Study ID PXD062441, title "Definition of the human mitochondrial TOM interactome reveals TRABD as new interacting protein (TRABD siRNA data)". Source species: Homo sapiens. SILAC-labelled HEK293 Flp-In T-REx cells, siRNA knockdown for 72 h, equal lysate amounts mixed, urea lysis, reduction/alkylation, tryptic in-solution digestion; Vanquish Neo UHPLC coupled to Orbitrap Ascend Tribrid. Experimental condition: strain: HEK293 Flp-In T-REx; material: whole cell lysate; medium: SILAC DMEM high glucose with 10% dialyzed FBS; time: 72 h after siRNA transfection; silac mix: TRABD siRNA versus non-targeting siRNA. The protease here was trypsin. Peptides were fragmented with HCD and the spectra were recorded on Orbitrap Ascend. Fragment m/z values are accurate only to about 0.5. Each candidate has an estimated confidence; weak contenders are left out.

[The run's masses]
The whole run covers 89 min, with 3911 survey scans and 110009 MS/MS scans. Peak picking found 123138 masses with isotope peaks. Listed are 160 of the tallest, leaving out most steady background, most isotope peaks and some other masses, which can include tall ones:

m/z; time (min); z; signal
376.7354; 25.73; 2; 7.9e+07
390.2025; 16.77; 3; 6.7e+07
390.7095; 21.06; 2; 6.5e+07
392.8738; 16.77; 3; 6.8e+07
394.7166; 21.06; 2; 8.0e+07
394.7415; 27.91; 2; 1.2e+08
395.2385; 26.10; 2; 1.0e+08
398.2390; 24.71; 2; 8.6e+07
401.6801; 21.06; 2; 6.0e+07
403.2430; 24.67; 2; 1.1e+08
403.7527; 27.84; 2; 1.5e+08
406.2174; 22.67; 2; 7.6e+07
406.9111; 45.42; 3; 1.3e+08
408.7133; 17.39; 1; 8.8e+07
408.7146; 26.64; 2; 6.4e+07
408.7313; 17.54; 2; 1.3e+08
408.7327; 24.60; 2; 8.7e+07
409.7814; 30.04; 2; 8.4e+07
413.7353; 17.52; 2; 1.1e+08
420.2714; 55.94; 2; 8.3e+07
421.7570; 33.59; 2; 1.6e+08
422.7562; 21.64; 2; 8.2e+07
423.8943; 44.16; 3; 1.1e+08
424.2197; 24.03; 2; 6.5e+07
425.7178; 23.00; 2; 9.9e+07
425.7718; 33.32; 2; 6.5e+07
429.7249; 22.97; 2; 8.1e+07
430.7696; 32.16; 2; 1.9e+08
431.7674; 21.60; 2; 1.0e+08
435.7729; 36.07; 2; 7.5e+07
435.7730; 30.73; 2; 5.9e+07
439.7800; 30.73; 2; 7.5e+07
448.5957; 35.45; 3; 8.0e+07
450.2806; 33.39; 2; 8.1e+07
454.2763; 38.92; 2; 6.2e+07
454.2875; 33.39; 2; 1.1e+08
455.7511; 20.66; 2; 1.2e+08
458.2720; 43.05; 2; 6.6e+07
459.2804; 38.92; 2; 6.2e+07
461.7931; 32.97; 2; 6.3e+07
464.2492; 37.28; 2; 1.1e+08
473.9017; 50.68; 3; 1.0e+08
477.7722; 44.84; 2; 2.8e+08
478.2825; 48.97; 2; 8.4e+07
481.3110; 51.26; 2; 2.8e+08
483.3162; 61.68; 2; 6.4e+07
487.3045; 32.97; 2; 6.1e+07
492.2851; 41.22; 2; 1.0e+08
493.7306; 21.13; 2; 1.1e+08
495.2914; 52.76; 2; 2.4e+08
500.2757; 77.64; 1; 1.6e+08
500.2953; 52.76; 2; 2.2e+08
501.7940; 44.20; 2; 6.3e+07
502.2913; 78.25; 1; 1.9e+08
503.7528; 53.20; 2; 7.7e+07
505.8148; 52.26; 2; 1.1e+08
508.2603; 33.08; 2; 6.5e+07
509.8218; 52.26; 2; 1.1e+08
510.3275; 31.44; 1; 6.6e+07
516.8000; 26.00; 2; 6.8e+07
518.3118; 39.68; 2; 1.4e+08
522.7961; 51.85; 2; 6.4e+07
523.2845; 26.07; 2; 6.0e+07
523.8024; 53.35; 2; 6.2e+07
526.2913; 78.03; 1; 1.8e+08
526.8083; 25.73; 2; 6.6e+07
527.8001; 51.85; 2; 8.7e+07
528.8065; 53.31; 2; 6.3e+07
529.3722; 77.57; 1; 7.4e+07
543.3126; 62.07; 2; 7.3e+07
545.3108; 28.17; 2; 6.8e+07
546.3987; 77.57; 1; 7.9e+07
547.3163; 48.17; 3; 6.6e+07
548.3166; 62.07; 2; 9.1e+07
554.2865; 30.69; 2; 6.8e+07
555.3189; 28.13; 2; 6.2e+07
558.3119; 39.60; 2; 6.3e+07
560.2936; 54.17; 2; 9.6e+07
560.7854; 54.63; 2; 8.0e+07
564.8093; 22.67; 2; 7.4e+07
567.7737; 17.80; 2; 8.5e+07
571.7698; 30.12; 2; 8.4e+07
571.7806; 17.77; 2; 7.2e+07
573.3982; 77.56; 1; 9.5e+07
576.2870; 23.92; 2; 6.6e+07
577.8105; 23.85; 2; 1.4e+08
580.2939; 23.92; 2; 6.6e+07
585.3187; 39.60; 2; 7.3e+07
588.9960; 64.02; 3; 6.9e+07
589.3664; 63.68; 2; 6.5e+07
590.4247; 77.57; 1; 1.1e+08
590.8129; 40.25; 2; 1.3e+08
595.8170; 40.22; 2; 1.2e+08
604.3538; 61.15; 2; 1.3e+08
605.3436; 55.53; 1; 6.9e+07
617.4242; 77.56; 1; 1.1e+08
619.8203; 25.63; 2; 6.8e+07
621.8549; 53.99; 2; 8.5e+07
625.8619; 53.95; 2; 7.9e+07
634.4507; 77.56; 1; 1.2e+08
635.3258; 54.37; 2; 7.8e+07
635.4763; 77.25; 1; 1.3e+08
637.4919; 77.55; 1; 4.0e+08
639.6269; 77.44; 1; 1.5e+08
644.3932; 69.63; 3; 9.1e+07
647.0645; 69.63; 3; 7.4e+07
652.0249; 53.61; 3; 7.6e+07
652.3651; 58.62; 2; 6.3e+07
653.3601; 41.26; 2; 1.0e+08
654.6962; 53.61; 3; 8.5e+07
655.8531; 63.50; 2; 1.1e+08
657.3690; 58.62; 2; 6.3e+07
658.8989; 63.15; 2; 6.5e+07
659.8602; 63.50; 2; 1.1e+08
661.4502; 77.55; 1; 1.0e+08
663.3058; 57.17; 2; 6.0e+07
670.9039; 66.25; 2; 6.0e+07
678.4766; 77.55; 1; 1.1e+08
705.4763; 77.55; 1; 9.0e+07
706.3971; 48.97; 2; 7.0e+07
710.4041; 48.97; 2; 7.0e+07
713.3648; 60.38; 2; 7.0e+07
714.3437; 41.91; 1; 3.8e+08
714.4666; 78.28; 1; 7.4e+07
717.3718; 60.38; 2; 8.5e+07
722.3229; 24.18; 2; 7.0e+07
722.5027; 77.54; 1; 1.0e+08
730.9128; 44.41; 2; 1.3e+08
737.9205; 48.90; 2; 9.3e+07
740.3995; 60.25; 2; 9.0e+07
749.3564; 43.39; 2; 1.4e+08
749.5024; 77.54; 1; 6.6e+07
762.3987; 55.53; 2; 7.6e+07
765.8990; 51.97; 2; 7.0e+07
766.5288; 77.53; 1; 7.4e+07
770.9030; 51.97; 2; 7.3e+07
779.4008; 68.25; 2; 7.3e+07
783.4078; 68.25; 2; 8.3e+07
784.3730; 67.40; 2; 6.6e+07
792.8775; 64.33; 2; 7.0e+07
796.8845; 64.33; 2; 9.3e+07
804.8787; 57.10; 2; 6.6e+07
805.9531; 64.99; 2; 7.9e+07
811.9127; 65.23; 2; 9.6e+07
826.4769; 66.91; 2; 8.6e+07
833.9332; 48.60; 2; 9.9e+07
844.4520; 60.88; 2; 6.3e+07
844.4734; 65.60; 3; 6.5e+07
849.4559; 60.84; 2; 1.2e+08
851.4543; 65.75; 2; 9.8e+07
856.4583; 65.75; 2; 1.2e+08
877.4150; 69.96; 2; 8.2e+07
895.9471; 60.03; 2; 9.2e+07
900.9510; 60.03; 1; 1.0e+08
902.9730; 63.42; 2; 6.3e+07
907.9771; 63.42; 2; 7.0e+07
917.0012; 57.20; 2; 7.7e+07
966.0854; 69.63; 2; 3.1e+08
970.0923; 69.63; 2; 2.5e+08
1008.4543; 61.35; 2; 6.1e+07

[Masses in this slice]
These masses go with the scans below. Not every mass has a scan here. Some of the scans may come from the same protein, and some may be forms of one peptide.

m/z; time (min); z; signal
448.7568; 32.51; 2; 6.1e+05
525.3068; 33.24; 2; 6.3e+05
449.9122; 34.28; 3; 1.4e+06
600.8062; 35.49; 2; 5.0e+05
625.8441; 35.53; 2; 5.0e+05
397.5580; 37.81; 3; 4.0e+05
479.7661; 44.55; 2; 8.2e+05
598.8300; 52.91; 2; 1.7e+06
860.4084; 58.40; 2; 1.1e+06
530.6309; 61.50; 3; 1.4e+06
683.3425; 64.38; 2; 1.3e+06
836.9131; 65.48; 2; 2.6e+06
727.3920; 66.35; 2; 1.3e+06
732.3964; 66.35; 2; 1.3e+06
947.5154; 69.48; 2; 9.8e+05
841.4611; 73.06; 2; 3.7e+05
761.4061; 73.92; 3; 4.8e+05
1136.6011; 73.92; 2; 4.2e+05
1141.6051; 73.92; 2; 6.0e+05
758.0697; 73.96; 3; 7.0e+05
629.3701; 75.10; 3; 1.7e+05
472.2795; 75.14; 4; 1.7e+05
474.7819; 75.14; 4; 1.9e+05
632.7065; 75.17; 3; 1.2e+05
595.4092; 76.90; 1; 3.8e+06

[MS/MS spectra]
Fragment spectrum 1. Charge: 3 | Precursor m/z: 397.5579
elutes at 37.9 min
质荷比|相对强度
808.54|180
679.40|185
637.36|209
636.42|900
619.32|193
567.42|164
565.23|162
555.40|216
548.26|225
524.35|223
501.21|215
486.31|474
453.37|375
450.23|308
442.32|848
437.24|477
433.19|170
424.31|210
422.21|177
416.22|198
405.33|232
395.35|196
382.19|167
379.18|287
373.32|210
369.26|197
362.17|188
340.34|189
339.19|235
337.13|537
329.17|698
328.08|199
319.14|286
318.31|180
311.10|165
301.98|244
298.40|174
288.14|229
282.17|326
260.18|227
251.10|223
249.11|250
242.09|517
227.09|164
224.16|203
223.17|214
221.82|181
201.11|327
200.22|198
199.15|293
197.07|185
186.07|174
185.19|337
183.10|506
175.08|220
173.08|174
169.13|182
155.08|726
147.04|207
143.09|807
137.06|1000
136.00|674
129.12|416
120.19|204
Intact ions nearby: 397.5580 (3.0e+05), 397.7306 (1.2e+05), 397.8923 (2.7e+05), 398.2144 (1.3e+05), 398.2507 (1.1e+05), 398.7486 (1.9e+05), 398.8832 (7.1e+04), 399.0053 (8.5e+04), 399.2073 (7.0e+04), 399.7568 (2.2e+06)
Ion assignments: 137.06 is y(1)-H2O, 636.42 is b(6), 442.32 is y(4), 155.08 is y(1), 329.17 is y(3), 337.13 is b(3), 242.09 is y(2), 183.10 is b(2)-NH3, 450.23 is b(4), 319.14 is b(3)-H2O or b(6)²⁺, 555.40 is y(5), 637.36 is b(6) 13C, 169.13 is b(3)²⁺, 221.82 is y(4)²⁺, 422.21 is a(4), 433.19 is b(4)-NH3
What it could be:
- AQHLADILSSK(+8.01), 99%
Protein: Probable ATP-dependent RNA helicase DDX20 (DDX20, Q9UHI6)

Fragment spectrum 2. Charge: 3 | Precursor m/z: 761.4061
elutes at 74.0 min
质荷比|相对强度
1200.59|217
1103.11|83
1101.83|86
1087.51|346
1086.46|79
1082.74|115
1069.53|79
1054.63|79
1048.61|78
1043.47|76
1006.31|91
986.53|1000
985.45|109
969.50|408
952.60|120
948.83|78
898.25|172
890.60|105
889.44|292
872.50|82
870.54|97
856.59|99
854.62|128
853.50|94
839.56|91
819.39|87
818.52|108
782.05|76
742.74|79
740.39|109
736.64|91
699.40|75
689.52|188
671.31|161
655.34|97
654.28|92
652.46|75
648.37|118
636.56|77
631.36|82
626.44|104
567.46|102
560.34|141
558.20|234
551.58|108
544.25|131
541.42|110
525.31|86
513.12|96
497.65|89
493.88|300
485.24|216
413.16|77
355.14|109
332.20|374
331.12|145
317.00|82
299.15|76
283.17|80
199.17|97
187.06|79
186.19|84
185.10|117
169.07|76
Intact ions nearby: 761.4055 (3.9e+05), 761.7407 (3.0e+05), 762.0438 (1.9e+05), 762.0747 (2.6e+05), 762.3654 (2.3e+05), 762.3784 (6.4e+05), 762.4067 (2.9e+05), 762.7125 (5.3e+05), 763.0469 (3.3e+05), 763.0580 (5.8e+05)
Ion assignments: 986.53 is y(8), 969.50 is b(9), 332.20 is y(2), 1087.51 is y(9), 493.88 is y(8)²⁺, 889.44 is y(7), 558.20 is b(5), 1200.59 is y(10), 671.31 is b(6), 560.34 is y(4), 544.25 is y(9)²⁺, 185.10 is y(1), 1082.74 is b(10), 818.52 is y(6), 890.60 is y(7) 13C, 654.28 is b(6)-NH3, 317.00 is b(3), 1069.53 is y(9)-H2O, 413.16 is b(4)-NH3, 299.15 is b(3)-H2O
What it could be:
- VGC(+57.02)LQLINALITPAEELDFR(+10.01), 99%
Protein: Protein diaphanous homolog 1 (DIAPH1, O60610)

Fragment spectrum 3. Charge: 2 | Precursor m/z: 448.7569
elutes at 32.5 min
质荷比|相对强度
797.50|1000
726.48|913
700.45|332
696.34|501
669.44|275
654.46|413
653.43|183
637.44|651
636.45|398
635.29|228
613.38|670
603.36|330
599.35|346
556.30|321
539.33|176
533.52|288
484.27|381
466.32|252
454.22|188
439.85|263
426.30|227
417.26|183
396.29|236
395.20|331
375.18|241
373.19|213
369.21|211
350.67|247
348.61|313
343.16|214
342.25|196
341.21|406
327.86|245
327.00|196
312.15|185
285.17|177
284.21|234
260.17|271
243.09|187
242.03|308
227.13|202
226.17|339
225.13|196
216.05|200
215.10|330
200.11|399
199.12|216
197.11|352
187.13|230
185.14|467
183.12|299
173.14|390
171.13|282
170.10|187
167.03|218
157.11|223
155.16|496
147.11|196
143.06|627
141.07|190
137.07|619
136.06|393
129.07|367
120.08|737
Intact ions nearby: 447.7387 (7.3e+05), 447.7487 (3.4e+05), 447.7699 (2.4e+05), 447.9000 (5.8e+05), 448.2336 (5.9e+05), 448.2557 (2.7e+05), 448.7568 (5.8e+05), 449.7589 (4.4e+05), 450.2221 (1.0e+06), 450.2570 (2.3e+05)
Ion assignments: 797.50 is y(7), 726.48 is y(6), 613.38 is y(5), 143.06 is a(2), 155.16 is y(1), 341.21 is y(2) or b(4), 556.30 is y(4), 171.13 is b(2), 439.85 is precursor-H2O²⁺, 284.21 is b(3), 539.33 is b(6)-NH3 or y(4)-NH3
What it could be:
- VALGNTWK(+8.01), 99%
Protein: Structural maintenance of chromosomes protein 2 (SMC2, O95347)

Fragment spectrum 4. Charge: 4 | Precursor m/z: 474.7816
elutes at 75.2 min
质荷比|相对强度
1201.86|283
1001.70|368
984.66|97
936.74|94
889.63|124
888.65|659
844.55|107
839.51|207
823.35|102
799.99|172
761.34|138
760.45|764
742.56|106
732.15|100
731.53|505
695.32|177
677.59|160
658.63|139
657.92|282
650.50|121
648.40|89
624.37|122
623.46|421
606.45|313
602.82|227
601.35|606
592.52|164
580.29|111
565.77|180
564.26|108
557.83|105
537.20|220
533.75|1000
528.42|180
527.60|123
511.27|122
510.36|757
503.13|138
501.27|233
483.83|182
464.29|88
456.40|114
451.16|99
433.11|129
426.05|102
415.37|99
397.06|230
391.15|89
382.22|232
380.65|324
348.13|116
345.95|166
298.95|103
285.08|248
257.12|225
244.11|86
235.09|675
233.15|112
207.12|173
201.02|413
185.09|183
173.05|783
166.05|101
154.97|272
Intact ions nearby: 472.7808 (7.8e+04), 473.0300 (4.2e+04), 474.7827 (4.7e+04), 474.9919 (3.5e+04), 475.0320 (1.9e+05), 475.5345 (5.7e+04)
Ion assignments: 533.75 is y(13)³⁺, 173.05 is a(2), 760.45 is y(6), 510.36 is y(4), 888.65 is y(7), 601.35 is y(10)²⁺, 731.53 is y(12)²⁺, 623.46 is y(5), 201.02 is b(2), 1001.70 is y(8), 380.65 is y(6)²⁺, 606.45 is y(5)-NH3, 1201.86 is y(10), 657.92 is y(11)²⁺, 501.27 is y(8)²⁺, 185.09 is y(1), 695.32 is b(6), 799.99 is y(13)²⁺, 761.34 is y(6) 13C, 889.63 is y(7) 13C, 624.37 is y(5) 13C, 511.27 is y(4) 13C, 348.13 is b(6)²⁺, 564.26 is b(5)-H2O, 557.83 is y(9)²⁺
What it could be:
- AEPHFLSILQHLLLVR(+10.01), 99%
Protein: Protein diaphanous homolog 1 (DIAPH1, O60610)

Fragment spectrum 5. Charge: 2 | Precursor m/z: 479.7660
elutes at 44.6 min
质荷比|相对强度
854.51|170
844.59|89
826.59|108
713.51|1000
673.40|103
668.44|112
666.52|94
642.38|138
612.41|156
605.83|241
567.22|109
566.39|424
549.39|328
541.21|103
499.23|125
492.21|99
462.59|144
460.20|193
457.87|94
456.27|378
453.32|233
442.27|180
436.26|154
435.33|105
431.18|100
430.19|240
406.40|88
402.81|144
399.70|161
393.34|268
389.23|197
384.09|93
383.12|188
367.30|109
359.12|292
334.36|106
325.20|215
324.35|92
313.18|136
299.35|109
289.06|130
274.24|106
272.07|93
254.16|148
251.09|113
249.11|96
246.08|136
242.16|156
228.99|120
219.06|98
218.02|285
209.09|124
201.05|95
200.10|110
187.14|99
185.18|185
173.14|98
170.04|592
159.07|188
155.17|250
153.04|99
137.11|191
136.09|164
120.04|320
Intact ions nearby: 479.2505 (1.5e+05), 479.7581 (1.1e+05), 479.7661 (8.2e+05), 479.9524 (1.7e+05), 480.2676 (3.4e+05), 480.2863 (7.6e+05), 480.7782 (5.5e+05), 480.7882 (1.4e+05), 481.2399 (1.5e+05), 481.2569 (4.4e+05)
Ion assignments: 713.51 is y(6), 566.39 is y(5), 549.39 is y(5)-NH3, 120.04 is immonium F, 393.34 is b(3), 155.17 is y(1), 453.32 is y(4), 325.20 is y(3), 137.11 is y(1)-H2O, 436.26 is y(4)-NH3, 254.16 is y(2), 246.08 is b(2), 567.22 is y(5) 13C, 844.59 is y(7)
What it could be:
- NMFLQAVK(+8.01), 99%
Protein: Protein diaphanous homolog 1 (DIAPH1, O60610)

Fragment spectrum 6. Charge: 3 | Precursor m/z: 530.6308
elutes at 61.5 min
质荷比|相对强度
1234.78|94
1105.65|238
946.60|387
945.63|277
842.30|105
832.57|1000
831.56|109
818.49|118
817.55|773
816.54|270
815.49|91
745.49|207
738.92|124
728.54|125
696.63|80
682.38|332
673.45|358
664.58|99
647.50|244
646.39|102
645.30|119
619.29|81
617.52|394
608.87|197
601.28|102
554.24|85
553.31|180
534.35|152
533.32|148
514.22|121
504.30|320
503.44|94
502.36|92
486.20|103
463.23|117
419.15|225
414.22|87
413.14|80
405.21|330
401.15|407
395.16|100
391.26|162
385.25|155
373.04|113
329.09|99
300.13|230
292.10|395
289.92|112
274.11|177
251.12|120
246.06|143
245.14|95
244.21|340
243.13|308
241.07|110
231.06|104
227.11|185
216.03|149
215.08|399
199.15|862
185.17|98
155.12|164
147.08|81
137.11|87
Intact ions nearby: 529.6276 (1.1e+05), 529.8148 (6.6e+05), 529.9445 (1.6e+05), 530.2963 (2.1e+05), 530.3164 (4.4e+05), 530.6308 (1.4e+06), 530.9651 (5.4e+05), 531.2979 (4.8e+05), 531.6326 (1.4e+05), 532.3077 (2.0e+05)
Ion assignments: 832.57 is y(7), 199.15 is a(2), 292.10 is y(2), 617.52 is y(5), 673.45 is y(11)-H2O²⁺, 682.38 is y(11)²⁺, 405.21 is y(3), 504.30 is y(4), 243.13 is b(4)²⁺, 945.63 is y(8), 1105.65 is y(9), 745.49 is y(6), 608.87 is y(10)-H2O²⁺, 227.11 is b(2), 553.31 is y(9)²⁺, 155.12 is y(1), 738.92 is y(12)²⁺, 645.30 is b(5), 1234.78 is y(10), 815.49 is y(7)-NH3, 137.11 is y(1)-H2O, 414.22 is b(7)-H2O²⁺
What it could be:
- LIEEC(+57.02)ISQIVLHK(+8.01), 99%
Protein: Protein diaphanous homolog 1 (DIAPH1, O60610)

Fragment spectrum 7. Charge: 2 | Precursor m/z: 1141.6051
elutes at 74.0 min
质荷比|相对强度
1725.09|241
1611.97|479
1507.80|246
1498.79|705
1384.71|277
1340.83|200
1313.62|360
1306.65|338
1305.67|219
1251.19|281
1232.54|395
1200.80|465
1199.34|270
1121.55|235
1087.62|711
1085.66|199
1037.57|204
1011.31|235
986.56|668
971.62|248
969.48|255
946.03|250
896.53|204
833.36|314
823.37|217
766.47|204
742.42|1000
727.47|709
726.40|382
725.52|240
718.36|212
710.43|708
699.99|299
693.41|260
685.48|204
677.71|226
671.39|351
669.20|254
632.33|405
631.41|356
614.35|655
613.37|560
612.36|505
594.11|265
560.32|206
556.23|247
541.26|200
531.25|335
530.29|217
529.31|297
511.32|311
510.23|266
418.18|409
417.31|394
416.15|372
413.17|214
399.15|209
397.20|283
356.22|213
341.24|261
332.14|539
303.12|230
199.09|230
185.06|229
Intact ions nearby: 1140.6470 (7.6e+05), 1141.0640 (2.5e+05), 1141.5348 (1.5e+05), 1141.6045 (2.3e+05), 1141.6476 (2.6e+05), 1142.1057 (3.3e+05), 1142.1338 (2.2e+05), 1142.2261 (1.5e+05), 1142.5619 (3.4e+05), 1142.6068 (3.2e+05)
Same neutral mass as scan 2, in a different charge state and at about the same time. The peaks in common include scan 2's b(6), y(1), y(2), y(4), y(8), y(9) and y(10).
Ion assignments: 1087.62 is y(9), 1498.79 is y(13), 986.56 is y(8), 332.14 is y(2), 1611.97 is y(14), 1200.80 is y(10), 1313.62 is y(11), 671.39 is b(6), 1384.71 is y(12), 969.48 is b(9) or y(8)-NH3, 1725.09 is y(15), 185.06 is y(1), 560.32 is y(4), 766.47 is b(7)-H2O, 541.26 is b(5)-NH3
What it could be:
- VGC(+57.02)LQLINALITPAEELDFR(+10.01), 99%
Protein: Protein diaphanous homolog 1 (DIAPH1, O60610)

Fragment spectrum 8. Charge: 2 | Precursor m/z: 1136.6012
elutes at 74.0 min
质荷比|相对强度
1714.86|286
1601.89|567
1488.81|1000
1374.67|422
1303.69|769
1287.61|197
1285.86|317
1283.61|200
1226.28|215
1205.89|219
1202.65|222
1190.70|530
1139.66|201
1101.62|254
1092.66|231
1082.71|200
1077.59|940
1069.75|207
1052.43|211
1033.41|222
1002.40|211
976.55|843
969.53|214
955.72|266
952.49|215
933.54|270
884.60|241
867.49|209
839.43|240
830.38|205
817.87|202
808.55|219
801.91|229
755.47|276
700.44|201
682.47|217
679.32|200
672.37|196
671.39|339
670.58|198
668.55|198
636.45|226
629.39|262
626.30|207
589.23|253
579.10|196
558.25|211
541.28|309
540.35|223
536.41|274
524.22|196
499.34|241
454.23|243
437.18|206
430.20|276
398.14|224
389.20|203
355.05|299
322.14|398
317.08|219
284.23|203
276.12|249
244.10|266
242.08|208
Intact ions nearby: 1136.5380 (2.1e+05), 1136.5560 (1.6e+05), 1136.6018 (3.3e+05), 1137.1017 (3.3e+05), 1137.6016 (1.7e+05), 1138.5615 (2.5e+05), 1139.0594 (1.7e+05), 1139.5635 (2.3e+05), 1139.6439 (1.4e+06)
Compared with scan 7, the neutral mass is about 10.01 Da lighter. The peaks in common include scan 7's b(6). Shifted by that mass: scan 7's y(2) to 322.14, y(8) to 976.55, y(9) to 1077.59, y(10) to 1190.70, y(11) to 1303.69.
Ion assignments: 1488.81 is y(13), 1077.59 is y(9), 976.55 is y(8), 1303.69 is y(11), 1601.89 is y(14), 1190.70 is y(10), 1374.67 is y(12), 322.14 is y(2), 671.39 is b(6), 541.28 is b(5)-NH3, 1714.86 is y(15), 430.20 is b(4), 801.91 is y(14)²⁺, 540.35 is b(5)-H2O, 808.55 is y(6), 317.08 is b(3), 952.49 is b(9)-NH3, 969.53 is b(9), 558.25 is b(5), 437.18 is y(3), 679.32 is y(5), 1082.71 is b(10), 672.37 is b(6) 13C
What it could be:
- VGC(+57.02)LQLINALITPAEELDFR, 99%
Protein: Protein diaphanous homolog 1 (DIAPH1, O60610)

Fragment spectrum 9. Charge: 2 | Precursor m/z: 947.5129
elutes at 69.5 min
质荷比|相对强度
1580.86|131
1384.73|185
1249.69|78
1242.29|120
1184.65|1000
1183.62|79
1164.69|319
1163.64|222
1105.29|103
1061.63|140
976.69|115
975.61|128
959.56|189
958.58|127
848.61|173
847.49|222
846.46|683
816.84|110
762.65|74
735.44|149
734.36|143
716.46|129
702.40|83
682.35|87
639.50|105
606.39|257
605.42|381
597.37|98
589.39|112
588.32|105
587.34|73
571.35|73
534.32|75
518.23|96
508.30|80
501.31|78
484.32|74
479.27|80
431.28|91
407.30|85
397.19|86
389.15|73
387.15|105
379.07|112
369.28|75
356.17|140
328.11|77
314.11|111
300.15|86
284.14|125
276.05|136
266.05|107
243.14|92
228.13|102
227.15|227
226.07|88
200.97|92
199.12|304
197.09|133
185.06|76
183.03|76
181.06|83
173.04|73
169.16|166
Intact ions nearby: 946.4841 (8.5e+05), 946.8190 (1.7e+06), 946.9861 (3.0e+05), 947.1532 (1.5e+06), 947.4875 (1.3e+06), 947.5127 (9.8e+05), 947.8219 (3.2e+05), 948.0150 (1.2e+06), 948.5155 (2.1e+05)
Ion assignments: 1184.65 is y(10), 846.46 is y(7), 847.49 is y(7) 13C, 959.56 is y(8), 1384.73 is y(12), 1580.86 is y(14), 284.14 is y(2)-H2O, 589.39 is y(5), 314.11 is b(3), 597.37 is b(6), 200.97 is b(2), 682.35 is a(7), 183.03 is b(2)-H2O, 173.04 is a(2), 389.15 is y(3), 571.35 is y(5)-H2O
What it could be:
- EALPVSLPQIPC(+57.02)LSSFK(+8.01), 99%
Protein: Probable ATP-dependent RNA helicase DDX20 (DDX20, Q9UHI6)

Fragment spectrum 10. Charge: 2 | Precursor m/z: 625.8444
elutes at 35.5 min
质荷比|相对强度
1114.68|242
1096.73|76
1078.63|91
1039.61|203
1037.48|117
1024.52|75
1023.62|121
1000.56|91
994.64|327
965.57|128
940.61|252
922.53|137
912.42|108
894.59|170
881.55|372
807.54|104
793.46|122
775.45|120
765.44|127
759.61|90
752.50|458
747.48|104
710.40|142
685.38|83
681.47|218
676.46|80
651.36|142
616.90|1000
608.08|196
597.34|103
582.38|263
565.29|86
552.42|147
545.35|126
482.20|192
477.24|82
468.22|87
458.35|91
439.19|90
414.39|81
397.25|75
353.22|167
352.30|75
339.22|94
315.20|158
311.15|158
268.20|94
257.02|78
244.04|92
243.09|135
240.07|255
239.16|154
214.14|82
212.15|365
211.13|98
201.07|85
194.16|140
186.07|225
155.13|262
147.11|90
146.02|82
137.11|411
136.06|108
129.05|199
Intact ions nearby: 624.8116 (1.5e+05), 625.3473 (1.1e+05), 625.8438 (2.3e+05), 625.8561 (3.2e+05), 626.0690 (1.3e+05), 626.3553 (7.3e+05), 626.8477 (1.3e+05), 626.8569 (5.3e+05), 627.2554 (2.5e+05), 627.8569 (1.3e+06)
Ion assignments: 616.90 is precursor-H2O²⁺, 752.50 is y(7), 137.11 is y(1)-H2O, 881.55 is y(8), 994.64 is y(9), 582.38 is y(5), 155.13 is y(1), 240.07 is b(2)-NH3, 681.47 is y(6), 482.20 is b(4)-NH3, 353.22 is b(3)-NH3, 239.16 is b(2)-H2O, 552.42 is b(5)-H2O, 651.36 is b(6)-H2O, 965.57 is b(9)-H2O, 765.44 is b(7)-H2O, 912.42 is b(8), 268.20 is y(2), 339.22 is y(3), 1078.63 is b(10)-H2O, 468.22 is y(4), 257.02 is b(2), 1096.73 is b(10), 352.30 is b(3)-H2O
What it could be:
- QQLEAVNEAIK(+8.01), 99%
Protein: Structural maintenance of chromosomes protein 2 (SMC2, O95347)

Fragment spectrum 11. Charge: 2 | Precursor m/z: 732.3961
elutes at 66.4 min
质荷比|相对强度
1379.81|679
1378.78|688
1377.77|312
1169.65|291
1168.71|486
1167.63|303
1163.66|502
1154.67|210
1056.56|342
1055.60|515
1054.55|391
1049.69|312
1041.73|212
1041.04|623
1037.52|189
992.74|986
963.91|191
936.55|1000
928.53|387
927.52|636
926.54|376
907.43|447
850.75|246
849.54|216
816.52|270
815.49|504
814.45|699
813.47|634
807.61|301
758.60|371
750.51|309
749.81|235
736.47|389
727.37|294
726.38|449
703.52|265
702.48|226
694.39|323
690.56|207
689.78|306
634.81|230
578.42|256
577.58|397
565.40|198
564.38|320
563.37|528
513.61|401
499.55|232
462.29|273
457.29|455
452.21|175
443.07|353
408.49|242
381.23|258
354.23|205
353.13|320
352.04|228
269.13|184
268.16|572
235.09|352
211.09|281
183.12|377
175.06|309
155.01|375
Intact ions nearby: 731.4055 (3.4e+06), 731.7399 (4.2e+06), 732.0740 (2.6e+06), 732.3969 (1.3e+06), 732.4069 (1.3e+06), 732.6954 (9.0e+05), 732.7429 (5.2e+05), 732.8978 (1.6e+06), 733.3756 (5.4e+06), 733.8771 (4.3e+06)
Ion assignments: 936.55 is y(8), 1163.66 is y(10), 736.47 is y(6), 155.01 is b(2)-H2O, 1049.69 is y(9), 849.54 is y(7)
What it could be:
- TAQNLSIFLGSFR(+10.01), 80%
Protein: Protein diaphanous homolog 1 (DIAPH1, O60610), if the peptide is right

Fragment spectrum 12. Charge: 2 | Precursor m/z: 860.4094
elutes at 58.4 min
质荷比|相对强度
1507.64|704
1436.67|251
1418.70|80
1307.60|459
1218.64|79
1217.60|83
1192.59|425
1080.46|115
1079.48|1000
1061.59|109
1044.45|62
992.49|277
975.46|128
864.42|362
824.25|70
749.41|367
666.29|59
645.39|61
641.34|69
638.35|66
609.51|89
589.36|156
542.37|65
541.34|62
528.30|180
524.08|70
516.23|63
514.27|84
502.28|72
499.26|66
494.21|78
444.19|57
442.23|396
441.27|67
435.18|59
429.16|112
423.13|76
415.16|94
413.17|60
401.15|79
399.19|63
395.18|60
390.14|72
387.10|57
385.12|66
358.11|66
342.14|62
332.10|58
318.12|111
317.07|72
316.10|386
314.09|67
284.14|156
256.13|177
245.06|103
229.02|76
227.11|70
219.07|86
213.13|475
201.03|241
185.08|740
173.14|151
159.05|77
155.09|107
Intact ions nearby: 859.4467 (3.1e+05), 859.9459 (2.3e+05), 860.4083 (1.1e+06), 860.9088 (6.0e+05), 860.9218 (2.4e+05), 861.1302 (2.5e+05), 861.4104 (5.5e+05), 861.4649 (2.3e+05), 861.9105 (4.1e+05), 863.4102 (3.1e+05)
Ion assignments: 1079.48 is y(8), 185.08 is a(2), 1507.64 is y(12), 213.13 is b(2), 1307.60 is y(10), 1192.59 is y(9), 442.23 is y(3), 749.41 is y(5), 864.42 is y(6), 992.49 is y(7), 1436.67 is y(11), 528.30 is b(5), 256.13 is y(2) or a(3), 284.14 is b(3), 589.36 is y(4), 975.46 is y(7)-NH3, 1080.46 is y(8) 13C, 155.09 is y(1), 1418.70 is y(11)-H2O, 159.05 is immonium W, 641.34 is b(6), 645.39 is y(10)-H2O²⁺, 413.17 is b(4), 395.18 is b(4)-H2O
What it could be:
- LVAEDLSQDC(+57.02)FWTK(+8.01), 99%
Protein: Protein diaphanous homolog 1 (DIAPH1, O60610)

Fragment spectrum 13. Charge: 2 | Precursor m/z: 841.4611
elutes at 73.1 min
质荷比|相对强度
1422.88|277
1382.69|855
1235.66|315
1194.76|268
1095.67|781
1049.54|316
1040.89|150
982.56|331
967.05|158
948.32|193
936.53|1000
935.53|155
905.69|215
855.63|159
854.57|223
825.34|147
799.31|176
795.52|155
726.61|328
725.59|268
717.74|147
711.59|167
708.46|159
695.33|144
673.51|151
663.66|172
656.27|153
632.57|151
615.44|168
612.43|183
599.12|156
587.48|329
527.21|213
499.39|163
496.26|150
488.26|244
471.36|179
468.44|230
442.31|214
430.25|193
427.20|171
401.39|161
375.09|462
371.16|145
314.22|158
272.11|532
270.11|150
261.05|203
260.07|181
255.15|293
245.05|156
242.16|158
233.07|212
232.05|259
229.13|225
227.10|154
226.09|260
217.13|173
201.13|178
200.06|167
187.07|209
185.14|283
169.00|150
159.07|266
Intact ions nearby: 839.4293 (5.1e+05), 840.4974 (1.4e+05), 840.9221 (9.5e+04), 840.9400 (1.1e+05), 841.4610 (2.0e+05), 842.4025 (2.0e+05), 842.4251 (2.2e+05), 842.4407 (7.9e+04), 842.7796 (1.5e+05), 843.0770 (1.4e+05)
Ion assignments: 1095.67 is y(9), 375.09 is b(3), 982.56 is y(8), 587.48 is b(5), 185.14 is y(1), 1422.88 is y(12), 725.59 is y(6), 1194.76 is y(10), 488.26 is b(4), 854.57 is y(7), 612.43 is y(5), 260.07 is b(2), 499.39 is y(4), 708.46 is y(6)-NH3, 242.16 is b(2)-H2O
What it could be:
- C(+57.02)VDLVIQELINTVR(+10.01), 99%
Protein: Dynamin-2 (DNM2, P50570)

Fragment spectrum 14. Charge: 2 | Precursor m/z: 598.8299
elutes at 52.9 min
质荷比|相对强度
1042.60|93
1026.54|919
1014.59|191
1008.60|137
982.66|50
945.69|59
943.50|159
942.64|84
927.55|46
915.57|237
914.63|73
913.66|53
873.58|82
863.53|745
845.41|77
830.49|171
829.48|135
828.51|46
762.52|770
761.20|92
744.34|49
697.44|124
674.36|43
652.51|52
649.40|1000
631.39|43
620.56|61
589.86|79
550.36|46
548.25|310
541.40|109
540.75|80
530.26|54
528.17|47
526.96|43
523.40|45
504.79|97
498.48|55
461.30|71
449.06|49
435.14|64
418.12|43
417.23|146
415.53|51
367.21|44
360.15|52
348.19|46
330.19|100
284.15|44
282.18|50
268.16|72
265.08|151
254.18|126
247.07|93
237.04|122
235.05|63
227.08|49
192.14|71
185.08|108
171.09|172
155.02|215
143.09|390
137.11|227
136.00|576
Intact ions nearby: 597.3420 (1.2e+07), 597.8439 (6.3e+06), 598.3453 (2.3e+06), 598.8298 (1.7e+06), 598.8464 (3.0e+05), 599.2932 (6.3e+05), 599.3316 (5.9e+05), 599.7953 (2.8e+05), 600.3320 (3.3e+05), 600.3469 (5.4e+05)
Ion assignments: 649.40 is y(5), 1026.54 is y(8), 762.52 is y(6), 863.53 is y(7), 136.00 is immonium Y, 143.09 is a(2), 548.25 is y(4), 171.09 is b(2), 417.23 is b(4)-H2O, 1008.60 is y(8)-H2O, 185.08 is y(1), 330.19 is y(2)-H2O, 504.79 is y(8)-H2O²⁺, 589.86 is precursor-H2O²⁺, 845.41 is y(7)-H2O, 461.30 is y(3), 435.14 is b(4), 744.34 is y(6)-H2O, 348.19 is y(2), 418.12 is b(4)-H2O 13C
What it could be:
- AVYTLTSLYR(+10.01), 99%
Protein: Diablo IAP-binding mitochondrial protein (DIABLO, Q9NR28)

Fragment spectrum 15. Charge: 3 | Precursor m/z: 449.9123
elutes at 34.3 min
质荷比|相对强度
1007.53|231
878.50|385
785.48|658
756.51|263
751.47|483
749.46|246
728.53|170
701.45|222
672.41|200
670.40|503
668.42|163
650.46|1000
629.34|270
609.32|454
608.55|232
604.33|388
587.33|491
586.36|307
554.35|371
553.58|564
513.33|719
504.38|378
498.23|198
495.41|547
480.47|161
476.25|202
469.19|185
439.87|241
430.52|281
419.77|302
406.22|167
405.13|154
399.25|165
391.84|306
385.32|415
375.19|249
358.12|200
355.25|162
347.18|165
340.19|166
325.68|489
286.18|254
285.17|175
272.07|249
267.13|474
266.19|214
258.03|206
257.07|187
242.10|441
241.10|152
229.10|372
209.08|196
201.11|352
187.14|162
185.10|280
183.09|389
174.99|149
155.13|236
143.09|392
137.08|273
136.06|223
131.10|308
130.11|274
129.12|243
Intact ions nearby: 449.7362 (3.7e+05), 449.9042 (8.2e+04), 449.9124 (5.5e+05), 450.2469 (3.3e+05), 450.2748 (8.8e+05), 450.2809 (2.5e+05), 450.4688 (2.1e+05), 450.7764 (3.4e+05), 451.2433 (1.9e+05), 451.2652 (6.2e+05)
Ion assignments: 650.46 is y(5), 513.33 is y(4), 553.58 is y(9)²⁺, 325.68 is y(5)²⁺, 242.10 is b(2), 385.32 is y(3), 878.50 is y(7), 504.38 is y(8)²⁺, 185.10 is y(1), 375.19 is y(6)²⁺, 272.07 is y(2), 749.46 is y(6), 439.87 is y(7)²⁺, 1007.53 is y(8)
What it could be:
- LQVEEVHQLSR(+10.01), 99%
Protein: Diablo IAP-binding mitochondrial protein (DIABLO, Q9NR28)

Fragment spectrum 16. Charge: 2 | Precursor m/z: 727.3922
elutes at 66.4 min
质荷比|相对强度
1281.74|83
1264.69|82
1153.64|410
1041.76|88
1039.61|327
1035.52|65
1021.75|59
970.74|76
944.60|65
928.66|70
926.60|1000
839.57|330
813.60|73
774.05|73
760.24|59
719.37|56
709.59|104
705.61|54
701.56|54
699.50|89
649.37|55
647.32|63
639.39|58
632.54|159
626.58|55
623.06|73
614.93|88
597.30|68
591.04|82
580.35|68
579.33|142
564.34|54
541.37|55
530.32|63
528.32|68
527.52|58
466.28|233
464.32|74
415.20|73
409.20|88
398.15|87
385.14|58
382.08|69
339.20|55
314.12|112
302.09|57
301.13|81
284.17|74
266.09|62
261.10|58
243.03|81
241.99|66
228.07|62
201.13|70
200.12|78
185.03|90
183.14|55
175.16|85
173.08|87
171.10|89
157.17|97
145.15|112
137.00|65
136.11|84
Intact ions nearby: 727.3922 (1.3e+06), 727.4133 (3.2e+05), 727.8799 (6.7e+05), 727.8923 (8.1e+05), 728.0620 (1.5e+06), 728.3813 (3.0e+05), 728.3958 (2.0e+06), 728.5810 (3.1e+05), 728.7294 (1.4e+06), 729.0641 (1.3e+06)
Ion assignments: 926.60 is y(8), 1153.64 is y(10), 839.57 is y(7), 1039.61 is y(9), 466.28 is y(4), 632.54 is y(11)-H2O²⁺, 579.33 is y(5), 145.15 is a(2), 157.17 is y(1)-H2O, 409.20 is y(3), 173.08 is b(2), 398.15 is b(4)-NH3, 175.16 is y(1), 1281.74 is y(11), 1264.69 is y(11)-NH3, 301.13 is b(3), 284.17 is b(3)-NH3, 415.20 is b(4), 580.35 is y(5) 13C, 528.32 is b(5), 597.30 is b(6)-H2O
What it could be:
- TAQNLSIFLGSFR, 99%
Protein: Protein diaphanous homolog 1 (DIAPH1, O60610)

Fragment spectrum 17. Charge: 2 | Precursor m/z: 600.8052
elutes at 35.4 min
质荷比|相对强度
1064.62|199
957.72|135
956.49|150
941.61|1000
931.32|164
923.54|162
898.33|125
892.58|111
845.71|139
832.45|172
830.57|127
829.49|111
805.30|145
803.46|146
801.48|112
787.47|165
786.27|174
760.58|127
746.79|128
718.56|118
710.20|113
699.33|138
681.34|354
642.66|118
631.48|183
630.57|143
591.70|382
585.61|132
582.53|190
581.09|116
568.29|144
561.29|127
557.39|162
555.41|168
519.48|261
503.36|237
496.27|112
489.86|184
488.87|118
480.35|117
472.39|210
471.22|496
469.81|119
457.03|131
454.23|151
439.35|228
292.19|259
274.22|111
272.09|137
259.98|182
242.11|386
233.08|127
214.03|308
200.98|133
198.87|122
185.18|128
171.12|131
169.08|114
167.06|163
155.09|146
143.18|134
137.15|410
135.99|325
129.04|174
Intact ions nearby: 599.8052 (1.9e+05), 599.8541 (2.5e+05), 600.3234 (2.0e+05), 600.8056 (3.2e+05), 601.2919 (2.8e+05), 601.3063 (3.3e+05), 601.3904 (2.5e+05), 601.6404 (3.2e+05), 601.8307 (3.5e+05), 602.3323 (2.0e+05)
Ion assignments: 137.15 is y(1)-H2O, 591.70 is precursor-H2O²⁺, 135.99 is immonium Y, 519.48 is y(4), 292.19 is b(3)-NH3, 1064.62 is y(9), 454.23 is b(4)-H2O, 155.09 is y(1), 829.49 is b(7), 892.58 is y(7)
What it could be:
- K(+8.01)GDYPLFGC(+57.02)K(+8.01), 65%
Protein: mRNA cap guanine-N(7) methyltransferase (RNMT, O43148), if the peptide is right

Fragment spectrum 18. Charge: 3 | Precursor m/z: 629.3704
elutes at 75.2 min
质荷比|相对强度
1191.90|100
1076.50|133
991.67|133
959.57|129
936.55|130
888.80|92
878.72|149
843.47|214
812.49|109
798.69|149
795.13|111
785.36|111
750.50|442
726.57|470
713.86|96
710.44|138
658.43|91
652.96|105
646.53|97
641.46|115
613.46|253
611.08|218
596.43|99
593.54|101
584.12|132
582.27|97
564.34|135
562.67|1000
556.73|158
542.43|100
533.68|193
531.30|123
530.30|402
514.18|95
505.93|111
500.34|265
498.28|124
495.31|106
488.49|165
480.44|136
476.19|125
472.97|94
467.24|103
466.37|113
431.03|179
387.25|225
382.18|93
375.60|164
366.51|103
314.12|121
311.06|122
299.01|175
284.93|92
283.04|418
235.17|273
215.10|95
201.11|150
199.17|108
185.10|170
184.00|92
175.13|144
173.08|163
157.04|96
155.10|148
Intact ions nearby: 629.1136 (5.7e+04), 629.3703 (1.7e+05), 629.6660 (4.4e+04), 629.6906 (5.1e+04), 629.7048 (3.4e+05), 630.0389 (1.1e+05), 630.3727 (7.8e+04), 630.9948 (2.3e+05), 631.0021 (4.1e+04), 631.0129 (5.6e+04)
Relative to scan 4, this peptide measures about 10.01 Da lighter. The peaks in common include that scan's b(2). Shifted by that mass: scan 4's y(1) to 175.13, y(4) to 500.34, y(5) to 613.46, y(6) to 750.50, y(8) to 991.67.
Ion assignments: 562.67 is y(14)³⁺, 726.57 is y(12)²⁺, 750.50 is y(6), 530.30 is y(13)³⁺, 500.34 is y(4), 613.46 is y(5), 387.25 is y(3), 843.47 is y(14)²⁺, 173.08 is a(2), 201.11 is b(2), 175.13 is y(1), 991.67 is y(8), 795.13 is y(13)²⁺, 652.96 is y(11)²⁺, 1191.90 is y(10), 596.43 is y(10)²⁺ or y(5)-NH3, 582.27 is b(5)
What it could be:
- AEPHFLSILQHLLLVR, 99%
Protein: Protein diaphanous homolog 1 (DIAPH1, O60610)

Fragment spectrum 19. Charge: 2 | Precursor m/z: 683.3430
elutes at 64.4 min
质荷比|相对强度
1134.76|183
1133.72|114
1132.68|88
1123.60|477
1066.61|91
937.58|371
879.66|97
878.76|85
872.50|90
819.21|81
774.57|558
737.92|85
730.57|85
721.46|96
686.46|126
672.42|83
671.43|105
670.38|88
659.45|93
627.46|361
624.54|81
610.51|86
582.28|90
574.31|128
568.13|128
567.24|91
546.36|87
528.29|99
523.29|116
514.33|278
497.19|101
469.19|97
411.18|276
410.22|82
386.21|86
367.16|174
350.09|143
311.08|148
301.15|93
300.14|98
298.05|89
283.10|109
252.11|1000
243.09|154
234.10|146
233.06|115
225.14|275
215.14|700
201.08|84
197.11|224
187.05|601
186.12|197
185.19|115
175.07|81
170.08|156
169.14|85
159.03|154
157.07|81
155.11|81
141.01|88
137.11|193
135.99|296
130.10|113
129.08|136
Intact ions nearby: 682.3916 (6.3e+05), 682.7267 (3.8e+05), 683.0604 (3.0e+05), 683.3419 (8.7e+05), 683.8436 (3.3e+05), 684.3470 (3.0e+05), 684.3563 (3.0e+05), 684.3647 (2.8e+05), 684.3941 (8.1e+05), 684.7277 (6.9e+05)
Ion assignments: 252.11 is y(2), 215.14 is a(2), 774.57 is y(6), 1123.60 is y(9), 937.58 is y(7), 627.46 is y(5), 135.99 is immonium Y, 514.33 is y(4), 411.18 is b(4)-H2O, 225.14 is b(2)-H2O, 367.16 is y(3), 243.09 is b(2), 574.31 is b(5)-H2O, 300.14 is b(3), 721.46 is b(6)-H2O, 1066.61 is y(8), 155.11 is y(1)
What it could be:
- ELGEYFLFDPK(+8.01), 99%
Protein: Protein diaphanous homolog 1 (DIAPH1, O60610)

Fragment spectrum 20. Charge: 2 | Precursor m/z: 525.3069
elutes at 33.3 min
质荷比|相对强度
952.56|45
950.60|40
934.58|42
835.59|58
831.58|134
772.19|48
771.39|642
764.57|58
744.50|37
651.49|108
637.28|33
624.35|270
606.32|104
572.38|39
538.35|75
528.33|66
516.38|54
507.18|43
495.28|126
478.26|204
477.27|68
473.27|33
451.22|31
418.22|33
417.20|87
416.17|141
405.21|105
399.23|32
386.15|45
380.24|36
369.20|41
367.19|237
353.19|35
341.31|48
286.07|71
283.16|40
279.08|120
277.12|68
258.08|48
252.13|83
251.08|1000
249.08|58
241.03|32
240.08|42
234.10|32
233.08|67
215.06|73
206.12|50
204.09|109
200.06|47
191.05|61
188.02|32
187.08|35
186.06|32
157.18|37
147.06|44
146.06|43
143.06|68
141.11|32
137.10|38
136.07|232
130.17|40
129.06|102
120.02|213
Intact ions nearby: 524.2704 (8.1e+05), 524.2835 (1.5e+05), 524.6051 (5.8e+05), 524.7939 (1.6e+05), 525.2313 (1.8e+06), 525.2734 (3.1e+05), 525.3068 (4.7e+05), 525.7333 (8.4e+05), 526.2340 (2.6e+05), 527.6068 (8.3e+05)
Ion assignments: 495.28 is b(5)-NH3, 651.49 is y(6), 252.13 is y(2), 538.35 is y(5), 215.06 is b(2), 286.07 is b(3), 764.57 is y(7), 835.59 is y(8), 258.08 is a(3), 950.60 is y(9), 380.24 is y(3), 187.08 is a(2), 399.23 is b(4), 451.22 is y(4)
What it could be:
- VDALLSAQPK(+8.01), 90%
Protein: UDP-glucose:glycoprotein glucosyltransferase 1 (UGGT1, Q9NYU2)

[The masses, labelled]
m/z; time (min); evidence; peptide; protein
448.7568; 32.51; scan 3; VALGNTWK(+8.01); SMC2
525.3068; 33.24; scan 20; VDALLSAQPK(+8.01); UGGT1
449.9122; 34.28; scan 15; LQVEEVHQLSR(+10.01); DIABLO
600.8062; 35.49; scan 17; K(+8.01)GDYPLFGC(+57.02)K(+8.01) (uncertain); RNMT, if the peptide is right
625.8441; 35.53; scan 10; QQLEAVNEAIK(+8.01); SMC2
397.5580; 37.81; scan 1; AQHLADILSSK(+8.01); DDX20
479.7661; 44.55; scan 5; NMFLQAVK(+8.01); DIAPH1
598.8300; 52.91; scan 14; AVYTLTSLYR(+10.01); DIABLO
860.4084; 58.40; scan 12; LVAEDLSQDC(+57.02)FWTK(+8.01); DIAPH1
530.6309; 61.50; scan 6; LIEEC(+57.02)ISQIVLHK(+8.01); DIAPH1
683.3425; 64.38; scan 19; ELGEYFLFDPK(+8.01); DIAPH1
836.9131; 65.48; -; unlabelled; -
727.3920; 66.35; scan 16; TAQNLSIFLGSFR; DIAPH1
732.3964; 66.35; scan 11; TAQNLSIFLGSFR(+10.01) (uncertain); DIAPH1, if the peptide is right
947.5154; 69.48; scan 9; EALPVSLPQIPC(+57.02)LSSFK(+8.01); DDX20
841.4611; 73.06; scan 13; C(+57.02)VDLVIQELINTVR(+10.01); DNM2
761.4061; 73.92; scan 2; VGC(+57.02)LQLINALITPAEELDFR(+10.01); DIAPH1
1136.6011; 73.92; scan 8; VGC(+57.02)LQLINALITPAEELDFR; DIAPH1
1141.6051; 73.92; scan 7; VGC(+57.02)LQLINALITPAEELDFR(+10.01); DIAPH1
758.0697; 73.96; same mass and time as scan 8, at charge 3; VGC(+57.02)LQLINALITPAEELDFR; DIAPH1
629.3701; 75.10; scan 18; AEPHFLSILQHLLLVR; DIAPH1
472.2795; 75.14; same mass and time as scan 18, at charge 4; AEPHFLSILQHLLLVR; DIAPH1
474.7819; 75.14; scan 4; AEPHFLSILQHLLLVR(+10.01); DIAPH1
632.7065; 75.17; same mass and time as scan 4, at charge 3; AEPHFLSILQHLLLVR(+10.01); DIAPH1
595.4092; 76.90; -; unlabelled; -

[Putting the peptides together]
- Scans 1 and 9: 2 peptides of Probable ATP-dependent RNA helicase DDX20 (DDX20, Q9UHI6). These scans cover residues 322-332 and 566-582 of its 824 residues.
- Scans 2, 4, 5, 6, 7, 8, 12, 16, 18 and 19: 7 peptides of Protein diaphanous homolog 1 (DIAPH1, O60610). These scans cover residues 312-331, 406-421, 433-445, 787-800, 856-868, 1117-1127 and 1143-1150 of its 1272 residues. Scan 11 may belong here too.
- Scans 3 and 10: 2 peptides of Structural maintenance of chromosomes protein 2 (SMC2, O95347). These scans cover residues 838-848 and 1072-1079 of its 1197 residues.
- Scans 14 and 15: 2 peptides of Diablo IAP-binding mitochondrial protein (DIABLO, Q9NR28). These scans cover residues 106-115 and 192-202 of its 239 residues.